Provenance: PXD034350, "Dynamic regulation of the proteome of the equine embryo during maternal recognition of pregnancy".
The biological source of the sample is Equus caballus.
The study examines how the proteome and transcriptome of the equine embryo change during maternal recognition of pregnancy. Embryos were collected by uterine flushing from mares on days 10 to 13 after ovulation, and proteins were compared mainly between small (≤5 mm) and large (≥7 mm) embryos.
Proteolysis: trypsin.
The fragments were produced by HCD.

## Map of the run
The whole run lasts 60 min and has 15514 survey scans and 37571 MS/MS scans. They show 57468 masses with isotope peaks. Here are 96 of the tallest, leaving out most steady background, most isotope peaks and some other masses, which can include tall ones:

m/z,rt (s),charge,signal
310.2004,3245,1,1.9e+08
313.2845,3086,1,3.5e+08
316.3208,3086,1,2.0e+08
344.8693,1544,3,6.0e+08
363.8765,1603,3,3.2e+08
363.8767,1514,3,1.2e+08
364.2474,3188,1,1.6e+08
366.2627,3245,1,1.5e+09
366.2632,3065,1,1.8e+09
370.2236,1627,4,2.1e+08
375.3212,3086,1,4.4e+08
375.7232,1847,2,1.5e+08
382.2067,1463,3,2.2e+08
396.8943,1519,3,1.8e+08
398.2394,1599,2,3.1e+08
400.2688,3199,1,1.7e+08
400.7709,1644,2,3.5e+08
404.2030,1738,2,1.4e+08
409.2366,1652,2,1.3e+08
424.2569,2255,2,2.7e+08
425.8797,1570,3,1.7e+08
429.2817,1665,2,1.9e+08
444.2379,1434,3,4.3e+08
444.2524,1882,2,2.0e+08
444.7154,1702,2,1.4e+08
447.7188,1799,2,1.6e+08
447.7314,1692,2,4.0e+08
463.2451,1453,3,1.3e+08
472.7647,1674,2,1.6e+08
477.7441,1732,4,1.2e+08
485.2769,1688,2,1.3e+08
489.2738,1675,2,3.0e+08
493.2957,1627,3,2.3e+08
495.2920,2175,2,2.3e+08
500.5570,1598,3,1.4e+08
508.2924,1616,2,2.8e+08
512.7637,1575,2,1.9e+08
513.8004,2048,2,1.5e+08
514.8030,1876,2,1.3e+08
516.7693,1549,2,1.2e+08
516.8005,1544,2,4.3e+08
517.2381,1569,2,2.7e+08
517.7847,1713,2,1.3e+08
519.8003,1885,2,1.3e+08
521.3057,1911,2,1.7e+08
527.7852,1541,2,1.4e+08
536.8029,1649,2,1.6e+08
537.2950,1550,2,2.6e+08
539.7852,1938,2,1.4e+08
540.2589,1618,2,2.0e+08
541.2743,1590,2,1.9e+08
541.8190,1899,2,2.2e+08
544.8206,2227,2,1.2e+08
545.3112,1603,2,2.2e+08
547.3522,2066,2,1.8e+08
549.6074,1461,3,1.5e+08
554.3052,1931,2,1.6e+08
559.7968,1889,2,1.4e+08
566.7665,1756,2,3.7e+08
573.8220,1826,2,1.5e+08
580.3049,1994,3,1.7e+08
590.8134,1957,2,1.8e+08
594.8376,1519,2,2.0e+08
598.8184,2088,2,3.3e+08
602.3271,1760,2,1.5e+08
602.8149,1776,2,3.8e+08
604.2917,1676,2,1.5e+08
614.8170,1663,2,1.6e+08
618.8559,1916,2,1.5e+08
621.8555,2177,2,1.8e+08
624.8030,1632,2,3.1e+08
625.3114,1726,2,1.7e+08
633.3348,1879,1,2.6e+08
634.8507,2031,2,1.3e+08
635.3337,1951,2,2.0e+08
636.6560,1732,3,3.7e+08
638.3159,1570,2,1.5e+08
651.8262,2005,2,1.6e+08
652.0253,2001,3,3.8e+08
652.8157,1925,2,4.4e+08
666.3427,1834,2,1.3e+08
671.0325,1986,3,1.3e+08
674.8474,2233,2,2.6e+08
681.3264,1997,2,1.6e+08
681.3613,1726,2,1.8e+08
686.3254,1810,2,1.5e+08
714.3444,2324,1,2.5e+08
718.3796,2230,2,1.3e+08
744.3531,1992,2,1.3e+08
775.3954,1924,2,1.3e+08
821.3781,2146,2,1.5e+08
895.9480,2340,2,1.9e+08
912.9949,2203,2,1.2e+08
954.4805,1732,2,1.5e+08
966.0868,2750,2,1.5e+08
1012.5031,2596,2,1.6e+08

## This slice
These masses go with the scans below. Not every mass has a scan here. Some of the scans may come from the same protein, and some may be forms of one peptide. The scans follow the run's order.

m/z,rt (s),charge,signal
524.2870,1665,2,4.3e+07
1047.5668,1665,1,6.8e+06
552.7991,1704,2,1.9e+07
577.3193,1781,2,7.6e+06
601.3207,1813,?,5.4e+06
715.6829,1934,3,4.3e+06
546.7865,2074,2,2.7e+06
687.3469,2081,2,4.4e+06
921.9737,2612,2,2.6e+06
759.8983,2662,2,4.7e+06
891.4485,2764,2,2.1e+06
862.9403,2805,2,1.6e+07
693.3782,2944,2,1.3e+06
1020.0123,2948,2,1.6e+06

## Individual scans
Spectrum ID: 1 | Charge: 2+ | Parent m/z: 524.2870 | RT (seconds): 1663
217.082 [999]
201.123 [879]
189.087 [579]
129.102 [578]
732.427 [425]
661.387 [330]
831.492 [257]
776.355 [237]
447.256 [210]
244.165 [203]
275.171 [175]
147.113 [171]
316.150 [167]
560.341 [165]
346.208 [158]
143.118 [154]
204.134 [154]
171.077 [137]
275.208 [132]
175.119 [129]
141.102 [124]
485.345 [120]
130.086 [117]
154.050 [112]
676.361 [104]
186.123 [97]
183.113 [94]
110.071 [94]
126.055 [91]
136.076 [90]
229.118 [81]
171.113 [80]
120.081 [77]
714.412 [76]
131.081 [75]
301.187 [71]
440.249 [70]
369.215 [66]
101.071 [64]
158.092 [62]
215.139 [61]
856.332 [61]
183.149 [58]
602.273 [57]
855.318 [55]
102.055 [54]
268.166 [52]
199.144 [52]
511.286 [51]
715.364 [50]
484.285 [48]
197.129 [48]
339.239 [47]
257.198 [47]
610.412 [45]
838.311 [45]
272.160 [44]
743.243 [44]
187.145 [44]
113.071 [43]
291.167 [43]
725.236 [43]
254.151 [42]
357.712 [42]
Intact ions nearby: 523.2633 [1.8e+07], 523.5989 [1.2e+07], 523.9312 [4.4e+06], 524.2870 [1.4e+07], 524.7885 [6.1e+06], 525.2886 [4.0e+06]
Peaks accounted for:
147.113 → y1 +K
204.134 → y2 +G
275.171 → y3 +A
346.208 → y4 +A
447.256 → y5 +T
560.341 → y6 +L
661.387 → y7 +T
732.427 → y8 +A
831.492 → y9 +V
217.082 → b2 +SE
316.150 → b3 +V
129.102 → y1-H2O
130.086 → y1-NH3
186.123 → y2-H2O
272.160 → y6-NH3^2
714.412 → y8-H2O
357.712 → y8-H2O^2
189.087 → a2
143.118 → int VA-CO
171.113 → int VA
187.145 → int TL-CO
197.129 → int TL-H2O
201.123 → int EV-CO
215.139 → int TL
229.118 → int EV
102.055 → imm. E
ID: SEVATLTAAGK
Confidence: 0.99
Protein: ATP synthase subunit gamma (ATP5F1C, A0A3Q2HP00)

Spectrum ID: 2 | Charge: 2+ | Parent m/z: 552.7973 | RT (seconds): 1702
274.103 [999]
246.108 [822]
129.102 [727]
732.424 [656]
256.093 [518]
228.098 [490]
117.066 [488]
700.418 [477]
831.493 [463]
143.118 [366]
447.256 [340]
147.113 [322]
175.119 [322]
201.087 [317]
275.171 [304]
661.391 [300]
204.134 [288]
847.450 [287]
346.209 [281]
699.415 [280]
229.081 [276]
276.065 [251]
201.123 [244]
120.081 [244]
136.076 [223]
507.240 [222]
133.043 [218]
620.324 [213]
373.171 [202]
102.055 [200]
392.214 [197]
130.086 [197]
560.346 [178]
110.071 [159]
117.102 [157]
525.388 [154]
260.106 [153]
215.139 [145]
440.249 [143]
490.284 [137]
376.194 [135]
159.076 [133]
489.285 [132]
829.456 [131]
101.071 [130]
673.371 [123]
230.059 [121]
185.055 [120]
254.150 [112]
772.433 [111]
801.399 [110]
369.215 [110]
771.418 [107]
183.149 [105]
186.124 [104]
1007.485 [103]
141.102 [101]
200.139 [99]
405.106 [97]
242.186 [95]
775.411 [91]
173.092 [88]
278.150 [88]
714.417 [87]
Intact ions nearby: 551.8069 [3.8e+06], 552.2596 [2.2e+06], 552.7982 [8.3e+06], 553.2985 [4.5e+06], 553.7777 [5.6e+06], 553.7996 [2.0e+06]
Compared with scan 1, this peptide measures about 57.02 Da heavier. Shared peaks include that scan's y2, y3, y4, y5, y6, y7, y8 and y9. Shifted by that mass: scan 1's b2 to 274.103, b3 to 373.171.
Peaks accounted for:
147.113 → y1 +K
204.134 → y2 +G
275.171 → y3 +A
346.209 → y4 +A
447.256 → y5 +T
560.346 → y6 +L
661.391 → y7 +T
732.424 → y8 +A
831.493 → y9 +V
274.103 → b2 +(cam)-SE
373.171 → b3 +V
129.102 → y1-H2O
130.086 → y1-NH3
186.124 → y2-H2O
714.417 → y8-H2O
256.093 → b2-H2O
117.066 → a1
246.108 → a2
173.092 → int AT
215.139 → int TL
102.055 → imm. E
ID: (cam)-SEVATLTAAGK
Confidence: 0.55
Alternative assignments: SE(cam)VATLTAAGK (0.20)
Same sequence; the site is what is uncertain.
Protein: ATP synthase subunit gamma (ATP5F1C, A0A3Q2HP00), if the peptide is right

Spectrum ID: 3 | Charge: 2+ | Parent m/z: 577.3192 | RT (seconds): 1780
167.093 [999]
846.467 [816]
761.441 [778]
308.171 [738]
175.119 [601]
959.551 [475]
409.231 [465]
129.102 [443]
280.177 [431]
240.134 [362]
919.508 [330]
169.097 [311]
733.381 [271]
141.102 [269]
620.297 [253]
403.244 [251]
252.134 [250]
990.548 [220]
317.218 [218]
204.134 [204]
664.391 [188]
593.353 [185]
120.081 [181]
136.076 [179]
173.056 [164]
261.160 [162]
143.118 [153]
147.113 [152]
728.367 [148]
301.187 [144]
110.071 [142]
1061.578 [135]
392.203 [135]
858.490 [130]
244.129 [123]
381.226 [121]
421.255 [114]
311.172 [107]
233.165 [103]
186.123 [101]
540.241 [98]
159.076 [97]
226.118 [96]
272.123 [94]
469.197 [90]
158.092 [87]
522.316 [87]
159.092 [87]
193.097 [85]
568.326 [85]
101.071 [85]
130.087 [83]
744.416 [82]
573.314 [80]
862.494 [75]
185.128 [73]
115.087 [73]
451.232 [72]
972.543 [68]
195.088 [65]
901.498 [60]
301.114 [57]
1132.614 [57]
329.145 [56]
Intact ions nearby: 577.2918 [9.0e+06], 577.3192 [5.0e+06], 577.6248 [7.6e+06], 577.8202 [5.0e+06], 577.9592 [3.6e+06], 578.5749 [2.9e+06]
Peaks accounted for:
175.119 → y1 +R
620.297 → y6
733.381 → y7 +I
846.467 → y8 +L
959.551 → y9 +L
308.171 → b2 +H(cam)L
421.255 → b3 +L
158.092 → y1-NH3
403.244 → b3-H2O
167.093 → a1
280.177 → a2
226.118 → int GVS-H2O
244.129 → int GVS
110.071 → imm. H
ID: H(cam)LLIGVSSDR
Confidence: 0.75
Alternative assignments: (cam)-HLLIGVSSDR (0.15)
Same sequence; the site is what is uncertain.
Protein: ATP synthase subunit gamma (ATP5F1C, A0A3Q2HP00)

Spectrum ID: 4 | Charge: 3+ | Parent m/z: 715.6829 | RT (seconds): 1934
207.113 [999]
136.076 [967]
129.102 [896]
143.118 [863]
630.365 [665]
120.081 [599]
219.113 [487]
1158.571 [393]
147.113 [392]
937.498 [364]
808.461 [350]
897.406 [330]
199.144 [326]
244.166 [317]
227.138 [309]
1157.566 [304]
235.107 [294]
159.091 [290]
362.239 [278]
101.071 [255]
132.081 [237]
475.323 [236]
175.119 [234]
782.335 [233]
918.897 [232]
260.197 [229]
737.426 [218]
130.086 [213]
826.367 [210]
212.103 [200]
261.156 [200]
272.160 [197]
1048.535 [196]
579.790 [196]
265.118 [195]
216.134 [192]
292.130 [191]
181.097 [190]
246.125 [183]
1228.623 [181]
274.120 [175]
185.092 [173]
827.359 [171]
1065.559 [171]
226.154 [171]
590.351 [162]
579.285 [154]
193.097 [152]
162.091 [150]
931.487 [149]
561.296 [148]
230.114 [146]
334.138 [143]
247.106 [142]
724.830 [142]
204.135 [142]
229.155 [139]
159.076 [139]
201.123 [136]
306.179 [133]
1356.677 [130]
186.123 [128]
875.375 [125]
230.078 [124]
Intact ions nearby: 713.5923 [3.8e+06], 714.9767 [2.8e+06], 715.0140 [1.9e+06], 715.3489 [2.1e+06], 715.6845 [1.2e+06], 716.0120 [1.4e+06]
Peaks accounted for: no ion series assigned
ID: no peptide assigned

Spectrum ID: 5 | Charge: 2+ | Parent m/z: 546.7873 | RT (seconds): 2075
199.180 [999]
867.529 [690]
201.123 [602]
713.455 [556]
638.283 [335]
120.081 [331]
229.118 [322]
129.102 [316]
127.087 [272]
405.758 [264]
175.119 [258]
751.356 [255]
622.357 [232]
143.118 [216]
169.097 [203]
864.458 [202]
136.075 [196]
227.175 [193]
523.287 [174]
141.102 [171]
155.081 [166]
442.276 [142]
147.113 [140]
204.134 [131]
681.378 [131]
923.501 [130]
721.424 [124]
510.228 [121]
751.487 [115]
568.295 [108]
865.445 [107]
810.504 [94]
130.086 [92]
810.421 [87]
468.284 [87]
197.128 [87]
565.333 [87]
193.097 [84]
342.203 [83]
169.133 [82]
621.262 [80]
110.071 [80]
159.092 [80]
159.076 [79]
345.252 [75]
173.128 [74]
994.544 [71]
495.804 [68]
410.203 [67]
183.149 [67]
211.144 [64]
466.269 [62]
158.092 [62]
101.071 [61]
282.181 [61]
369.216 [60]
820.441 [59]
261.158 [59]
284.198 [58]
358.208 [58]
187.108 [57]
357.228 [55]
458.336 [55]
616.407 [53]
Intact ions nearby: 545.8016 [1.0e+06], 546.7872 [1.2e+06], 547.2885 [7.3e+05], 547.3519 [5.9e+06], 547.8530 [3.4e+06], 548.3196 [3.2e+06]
Peaks accounted for:
175.119 → y1 +R
510.228 → y3 +YD(cam)
638.283 → y4 +Q
864.458 → y6 +LI
229.118 → b2 +DI
342.203 → b3 +L
158.092 → y1-NH3
621.262 → y4-NH3
565.333 → b5-H2O
201.123 → a2
101.071 → imm. Q
136.075 → imm. Y
ID: DILIQYD(cam)R
Confidence: 0.65
Protein: Small ribosomal subunit protein uS9 (RPS16, A0A9L0RTX8), if the peptide is right

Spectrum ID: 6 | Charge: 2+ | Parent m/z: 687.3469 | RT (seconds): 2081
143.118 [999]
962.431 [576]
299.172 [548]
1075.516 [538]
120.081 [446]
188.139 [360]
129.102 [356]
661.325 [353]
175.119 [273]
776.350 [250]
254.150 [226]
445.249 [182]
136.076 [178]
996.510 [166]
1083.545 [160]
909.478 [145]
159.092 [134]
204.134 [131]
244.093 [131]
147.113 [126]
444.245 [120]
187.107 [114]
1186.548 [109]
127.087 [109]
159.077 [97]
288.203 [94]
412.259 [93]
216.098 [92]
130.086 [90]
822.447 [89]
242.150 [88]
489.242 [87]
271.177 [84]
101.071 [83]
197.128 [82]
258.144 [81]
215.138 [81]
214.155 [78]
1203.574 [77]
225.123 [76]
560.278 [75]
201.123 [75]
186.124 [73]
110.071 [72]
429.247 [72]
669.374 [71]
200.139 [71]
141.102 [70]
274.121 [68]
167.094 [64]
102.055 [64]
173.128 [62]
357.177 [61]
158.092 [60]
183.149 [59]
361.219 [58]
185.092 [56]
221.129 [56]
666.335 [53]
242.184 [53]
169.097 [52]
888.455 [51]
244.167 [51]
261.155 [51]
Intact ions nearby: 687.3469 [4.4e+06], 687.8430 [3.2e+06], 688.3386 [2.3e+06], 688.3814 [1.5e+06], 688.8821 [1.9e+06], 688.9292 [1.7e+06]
Peaks accounted for:
175.119 → y1 +R
489.242 → y4 +GQE
560.278 → y5 +A
661.325 → y6 +T
776.350 → y7 +D
962.431 → y8 +W
1075.516 → y9 +I
1203.574 → y10 +Q
299.172 → b2 +(cam)-LQ
412.259 → b3 +I
158.092 → y1-NH3
1186.548 → y10-NH3
143.118 → a1
271.177 → a2
214.155 → int QI-CO
242.150 → int QI
101.071 → imm. Q
102.055 → imm. E
159.092 → imm. W
ID: (cam)-LQIWDTAGQER
Confidence: 0.65
Alternative assignments: (cam)-LQLWDTAGQER (0.20)
Mass alone cannot separate the I and L versions.
Protein: small monomeric GTPase (RAB1B, A0A9L0SHZ8)

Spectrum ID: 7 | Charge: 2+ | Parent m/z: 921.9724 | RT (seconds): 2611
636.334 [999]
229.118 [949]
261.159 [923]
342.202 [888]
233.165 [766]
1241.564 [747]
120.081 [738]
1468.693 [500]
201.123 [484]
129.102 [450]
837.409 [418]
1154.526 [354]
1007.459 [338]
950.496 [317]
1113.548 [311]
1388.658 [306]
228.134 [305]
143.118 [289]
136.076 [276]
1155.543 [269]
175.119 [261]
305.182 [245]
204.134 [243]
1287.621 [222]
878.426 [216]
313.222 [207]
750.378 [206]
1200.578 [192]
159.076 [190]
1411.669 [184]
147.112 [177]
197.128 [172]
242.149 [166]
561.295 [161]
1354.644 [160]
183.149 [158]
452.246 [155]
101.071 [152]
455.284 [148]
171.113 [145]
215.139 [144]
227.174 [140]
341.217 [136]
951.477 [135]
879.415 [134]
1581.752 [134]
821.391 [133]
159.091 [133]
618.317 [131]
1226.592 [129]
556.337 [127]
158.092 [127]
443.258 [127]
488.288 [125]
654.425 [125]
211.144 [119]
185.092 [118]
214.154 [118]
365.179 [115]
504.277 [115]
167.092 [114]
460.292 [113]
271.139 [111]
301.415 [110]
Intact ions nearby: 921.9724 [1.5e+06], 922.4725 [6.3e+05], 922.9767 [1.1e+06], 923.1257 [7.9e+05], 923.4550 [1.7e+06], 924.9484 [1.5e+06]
Peaks accounted for:
147.112 → y1 +K
204.134 → y2 +G
305.182 → y3 +T
452.246 → y4 +F
636.334 → y6 +PS
750.378 → y7 +N
837.409 → y8 +S
950.496 → y9 +L
1113.548 → y10 +Y
1200.578 → y11 +S
1287.621 → y12 +S
1388.658 → y13 +T
229.118 → b2 +DL
342.202 → b3 +L
455.284 → b4 +L
556.337 → b5 +T
129.102 → y1-H2O
618.317 → y6-H2O
201.123 → a2
159.076 → int TG
185.092 → int PS
197.128 → int LT-H2O
215.139 → int LT
227.174 → int LL
120.081 → imm. F
136.076 → imm. Y
ID: DLLLTSSYLSNPSFTGK
Confidence: 0.99
Protein: Solute carrier family 3 member 2 (SLC3A2, A0A3Q2HBF9)

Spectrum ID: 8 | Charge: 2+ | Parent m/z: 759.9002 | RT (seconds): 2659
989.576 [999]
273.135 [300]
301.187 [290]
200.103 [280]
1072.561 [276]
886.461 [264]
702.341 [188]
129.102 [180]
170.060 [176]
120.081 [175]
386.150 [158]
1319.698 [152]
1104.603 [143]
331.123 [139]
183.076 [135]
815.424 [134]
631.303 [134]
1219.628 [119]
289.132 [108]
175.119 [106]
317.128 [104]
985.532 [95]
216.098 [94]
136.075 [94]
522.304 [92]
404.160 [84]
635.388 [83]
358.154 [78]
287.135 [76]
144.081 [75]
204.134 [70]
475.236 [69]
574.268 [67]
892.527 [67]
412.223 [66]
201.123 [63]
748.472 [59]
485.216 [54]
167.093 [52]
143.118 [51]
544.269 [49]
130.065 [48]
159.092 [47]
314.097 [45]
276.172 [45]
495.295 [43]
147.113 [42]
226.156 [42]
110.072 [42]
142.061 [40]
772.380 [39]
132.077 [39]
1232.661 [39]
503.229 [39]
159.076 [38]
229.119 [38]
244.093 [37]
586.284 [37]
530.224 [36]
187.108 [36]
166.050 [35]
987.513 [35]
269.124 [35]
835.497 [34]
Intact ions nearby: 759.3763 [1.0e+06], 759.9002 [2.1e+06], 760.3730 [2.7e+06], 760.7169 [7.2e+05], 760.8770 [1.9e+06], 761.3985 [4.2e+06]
Peaks accounted for:
175.119 → y1 +R
522.304 → y4 +SLF
635.388 → y5 +L
748.472 → y6 +L
835.497 → y7 +S
892.527 → y8 +G
989.576 → y9 +P
495.295 → y9^2
1104.603 → y10 +D
1232.661 → y11 +Q
1319.698 → y12 +S
200.103 → b2 +AQ
287.135 → b3 +S
530.224 → b5 +QD
183.076 → b2-NH3
269.124 → b3-H2O
331.123 → int SQD
120.081 → imm. F
ID: AQSQDPGSLLSLFR
Confidence: 0.99
Protein: Solute carrier family 3 member 2 (SLC3A2, A0A3Q2HBF9)

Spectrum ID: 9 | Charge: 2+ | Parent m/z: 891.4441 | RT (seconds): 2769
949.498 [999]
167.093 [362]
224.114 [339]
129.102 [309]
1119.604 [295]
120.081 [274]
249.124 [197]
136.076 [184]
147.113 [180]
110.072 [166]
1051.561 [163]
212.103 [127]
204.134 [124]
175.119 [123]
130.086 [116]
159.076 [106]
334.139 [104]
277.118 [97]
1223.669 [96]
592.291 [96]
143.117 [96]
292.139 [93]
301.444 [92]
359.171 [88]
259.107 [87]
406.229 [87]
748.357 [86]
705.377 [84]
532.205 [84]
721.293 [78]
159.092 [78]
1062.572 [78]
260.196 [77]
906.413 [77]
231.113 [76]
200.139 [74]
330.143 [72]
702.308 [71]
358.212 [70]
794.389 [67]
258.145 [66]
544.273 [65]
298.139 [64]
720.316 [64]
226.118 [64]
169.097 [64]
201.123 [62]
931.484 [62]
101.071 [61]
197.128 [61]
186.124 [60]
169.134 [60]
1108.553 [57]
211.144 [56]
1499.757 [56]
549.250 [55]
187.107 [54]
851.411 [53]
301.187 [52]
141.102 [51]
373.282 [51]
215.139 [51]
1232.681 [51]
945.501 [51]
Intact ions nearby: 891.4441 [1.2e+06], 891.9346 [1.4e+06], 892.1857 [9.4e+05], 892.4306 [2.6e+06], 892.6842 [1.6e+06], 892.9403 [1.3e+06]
Peaks accounted for:
147.113 → y1 +K
406.229 → y4 +TSA
592.291 → y5 +E(cam)
705.377 → y6 +L
949.498 → y8 +PF
1062.572 → y9 +I
1119.604 → y10 +G
1232.681 → y11 +L
277.118 → b2 +EF
720.316 → b7
129.102 → y1-H2O
130.086 → y1-NH3
200.139 → y2-H2O
201.123 → y2-NH3
931.484 → y8-H2O
259.107 → b2-H2O
330.143 → b3-H2O
532.205 → b5-H2O
702.308 → b7-H2O
249.124 → a2
159.076 → int SA
211.144 → int IP
258.145 → int SLG
334.139 → int FAD
358.212 → int IPF
544.273 → int PFLE(cam)
120.081 → imm. F
ID: EFADSLGIPFLE(cam)TSAK
Confidence: 0.90
Protein: small monomeric GTPase (RAB1B, A0A9L0SHZ8)

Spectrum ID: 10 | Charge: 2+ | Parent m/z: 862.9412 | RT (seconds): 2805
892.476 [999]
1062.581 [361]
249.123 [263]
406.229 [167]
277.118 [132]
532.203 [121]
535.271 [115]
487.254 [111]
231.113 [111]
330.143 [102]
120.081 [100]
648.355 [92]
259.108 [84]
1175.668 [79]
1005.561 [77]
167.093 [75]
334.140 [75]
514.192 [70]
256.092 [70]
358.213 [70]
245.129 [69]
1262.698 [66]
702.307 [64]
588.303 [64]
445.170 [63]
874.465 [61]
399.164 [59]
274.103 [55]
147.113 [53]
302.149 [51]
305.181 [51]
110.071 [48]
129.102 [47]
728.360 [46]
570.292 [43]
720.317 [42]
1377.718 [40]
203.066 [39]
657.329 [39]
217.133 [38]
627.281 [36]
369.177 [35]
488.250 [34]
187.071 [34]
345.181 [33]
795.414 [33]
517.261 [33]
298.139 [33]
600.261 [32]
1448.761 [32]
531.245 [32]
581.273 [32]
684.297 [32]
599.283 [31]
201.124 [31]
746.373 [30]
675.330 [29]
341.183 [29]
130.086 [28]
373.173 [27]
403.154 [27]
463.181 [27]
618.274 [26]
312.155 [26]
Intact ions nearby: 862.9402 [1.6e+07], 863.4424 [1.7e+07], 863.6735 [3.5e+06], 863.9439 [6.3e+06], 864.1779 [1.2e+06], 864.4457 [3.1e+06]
Against scan 9, the neutral mass is about 57.01 Da lighter. Recurring here: that scan's b2, b7, y1 and y4. Shifted by that mass: scan 9's y6 to 648.355, y8 to 892.476, y9 to 1005.561, y10 to 1062.581, y11 to 1175.668.
Peaks accounted for:
147.113 → y1 +K
305.181 → y3 +SA
406.229 → y4 +T
535.271 → y5 +E
648.355 → y6 +L
892.476 → y8 +PF
1005.561 → y9 +I
1062.581 → y10 +G
1175.668 → y11 +L
1262.698 → y12 +S
1377.718 → y13 +D
1448.761 → y14 +A
277.118 → b2 +EF
463.181 → b4 +AD
720.317 → b7 +SLG
129.102 → y1-H2O
130.086 → y1-NH3
201.124 → y2-NH3
517.261 → y5-H2O
874.465 → y8-H2O
259.108 → b2-H2O
330.143 → b3-H2O
445.170 → b4-H2O
532.203 → b5-H2O
702.307 → b7-H2O
249.123 → a2
187.071 → int AD
203.066 → int DS
217.133 → int PF-CO
245.129 → int PF
256.092 → int ADS-H2O
274.103 → int ADS
334.140 → int FAD
358.213 → int IPF
373.173 → int DSLG
487.254 → int PFLE
588.303 → int PFLET
675.330 → int PFLETS
120.081 → imm. F
ID: EFADSLGIPFLETSAK
Confidence: 0.99
Protein: small monomeric GTPase (RAB1B, A0A9L0SHZ8)

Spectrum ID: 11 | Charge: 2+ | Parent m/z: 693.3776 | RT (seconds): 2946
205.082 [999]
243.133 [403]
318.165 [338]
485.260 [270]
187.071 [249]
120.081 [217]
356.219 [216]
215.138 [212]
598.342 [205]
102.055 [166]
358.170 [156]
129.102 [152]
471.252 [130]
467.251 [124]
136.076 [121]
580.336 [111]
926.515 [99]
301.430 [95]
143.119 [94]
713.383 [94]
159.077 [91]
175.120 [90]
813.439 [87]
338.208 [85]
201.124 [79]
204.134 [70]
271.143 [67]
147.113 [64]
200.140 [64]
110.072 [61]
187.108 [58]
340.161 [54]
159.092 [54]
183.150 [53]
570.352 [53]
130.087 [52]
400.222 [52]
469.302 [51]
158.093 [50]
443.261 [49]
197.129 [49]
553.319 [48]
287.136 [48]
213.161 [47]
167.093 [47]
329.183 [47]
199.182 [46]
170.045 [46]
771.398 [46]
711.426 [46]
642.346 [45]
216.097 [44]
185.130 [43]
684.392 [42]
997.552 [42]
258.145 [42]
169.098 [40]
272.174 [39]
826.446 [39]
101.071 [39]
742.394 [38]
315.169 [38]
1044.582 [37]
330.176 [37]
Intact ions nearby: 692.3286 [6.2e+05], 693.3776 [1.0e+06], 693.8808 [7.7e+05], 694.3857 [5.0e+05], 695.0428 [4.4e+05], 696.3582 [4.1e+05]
Peaks accounted for:
205.082 → y1 +E(cam)
318.165 → y2 +L
243.133 → b2 +EL
356.219 → b3 +I
485.260 → b4 +E
598.342 → b5 +I
711.426 → b6 +I
926.515 → b9 +SGA
997.552 → b10 +A
187.071 → y1-H2O
338.208 → b3-H2O
467.251 → b4-H2O
580.336 → b5-H2O
102.055 → a1
215.138 → a2
185.130 → int AL
201.124 → int IS
216.097 → int SGA
258.145 → int ISG
287.136 → int SGAA
329.183 → int ISGA
469.302 → int LIEI
ID: ELIEIISGAAALE(cam)
Confidence: 0.90
Protein: ATP synthase subunit gamma (ATP5F1C, A0A3Q2HP00)

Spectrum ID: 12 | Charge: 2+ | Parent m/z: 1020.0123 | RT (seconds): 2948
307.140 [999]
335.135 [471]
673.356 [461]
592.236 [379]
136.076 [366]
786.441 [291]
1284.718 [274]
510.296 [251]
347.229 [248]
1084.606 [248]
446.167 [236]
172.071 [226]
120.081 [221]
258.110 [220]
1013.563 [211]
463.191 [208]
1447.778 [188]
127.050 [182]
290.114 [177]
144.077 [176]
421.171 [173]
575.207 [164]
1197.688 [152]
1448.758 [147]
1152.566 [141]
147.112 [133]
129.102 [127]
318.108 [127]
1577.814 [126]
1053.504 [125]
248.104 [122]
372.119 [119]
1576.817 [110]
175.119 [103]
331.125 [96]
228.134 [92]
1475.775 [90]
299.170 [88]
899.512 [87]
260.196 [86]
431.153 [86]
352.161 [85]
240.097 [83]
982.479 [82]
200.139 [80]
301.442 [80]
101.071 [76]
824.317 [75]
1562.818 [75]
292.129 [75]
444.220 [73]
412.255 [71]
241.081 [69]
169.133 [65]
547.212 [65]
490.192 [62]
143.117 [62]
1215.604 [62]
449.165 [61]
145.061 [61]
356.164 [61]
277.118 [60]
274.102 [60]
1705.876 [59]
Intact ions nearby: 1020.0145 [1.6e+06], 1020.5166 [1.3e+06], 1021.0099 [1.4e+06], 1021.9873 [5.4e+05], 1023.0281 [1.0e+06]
Peaks accounted for:
147.112 → y1 +K
260.196 → y2 +L
347.229 → y3 +S
510.296 → y4 +Y
673.356 → y5 +Y
786.441 → y6 +I
899.512 → y7 +I
1013.563 → y8 +N
1084.606 → y9 +A
1197.688 → y10 +L
1284.718 → y11 +S
1447.778 → y12 +Y
1576.817 → y13 +E
172.071 → b1 +(cam)-N
335.135 → b2 +Y
463.191 → b3 +Q
592.236 → b4 +E
129.102 → y1-H2O
318.108 → b2-NH3
446.167 → b3-NH3
575.207 → b4-NH3
824.317 → b6-H2O
144.077 → a1
307.140 → a2
200.139 → int NI-CO
228.134 → int NI
240.097 → int QE-H2O
258.110 → int QE
292.129 → int YQ
299.170 → int LAN
412.255 → int LANI
421.171 → int YQE
101.071 → imm. Q
136.076 → imm. Y
1577.814 → y13 13C
ID: (cam)-NYQEYSLANIIYYSLK
Confidence: 0.80
Protein: ATP synthase subunit gamma (ATP5F1C, A0A3Q2HP00), if the peptide is right

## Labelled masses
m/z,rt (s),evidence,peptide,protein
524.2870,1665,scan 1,SEVATLTAAGK,ATP5F1C
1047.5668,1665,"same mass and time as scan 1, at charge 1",SEVATLTAAGK,ATP5F1C
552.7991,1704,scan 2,(cam)-SEVATLTAAGK (uncertain),"ATP5F1C, if the peptide is right"
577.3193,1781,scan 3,H(cam)LLIGVSSDR (site uncertain),ATP5F1C
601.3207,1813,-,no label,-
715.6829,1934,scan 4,no label,-
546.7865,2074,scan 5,DILIQYD(cam)R (uncertain),"RPS16, if the peptide is right"
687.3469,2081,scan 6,(cam)-LQIWDTAGQER (I or L uncertain),RAB1B
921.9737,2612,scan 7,DLLLTSSYLSNPSFTGK,SLC3A2
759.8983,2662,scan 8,AQSQDPGSLLSLFR,SLC3A2
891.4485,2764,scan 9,EFADSLGIPFLE(cam)TSAK,RAB1B
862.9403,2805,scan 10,EFADSLGIPFLETSAK,RAB1B
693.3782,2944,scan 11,ELIEIISGAAALE(cam),ATP5F1C
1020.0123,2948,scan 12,(cam)-NYQEYSLANIIYYSLK (uncertain),"ATP5F1C, if the peptide is right"

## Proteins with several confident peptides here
- Scans 1, 3 and 11: 3 peptides of ATP synthase subunit gamma (ATP5F1C, A0A3Q2HP00). These scans cover residues 131-140, 156-166 and 326-338 of its 338 residues. Scans 2 and 12 may belong here too.
- Scans 6, 9 and 10: 2 peptides of small monomeric GTPase (RAB1B, A0A9L0SHZ8). These scans cover residues 150-160 and 229-244 of its 292 residues.
- Scans 7 and 8: 2 peptides of Solute carrier family 3 member 2 (SLC3A2, A0A3Q2HBF9). These scans cover residues 362-378 and 476-489 of its 595 residues.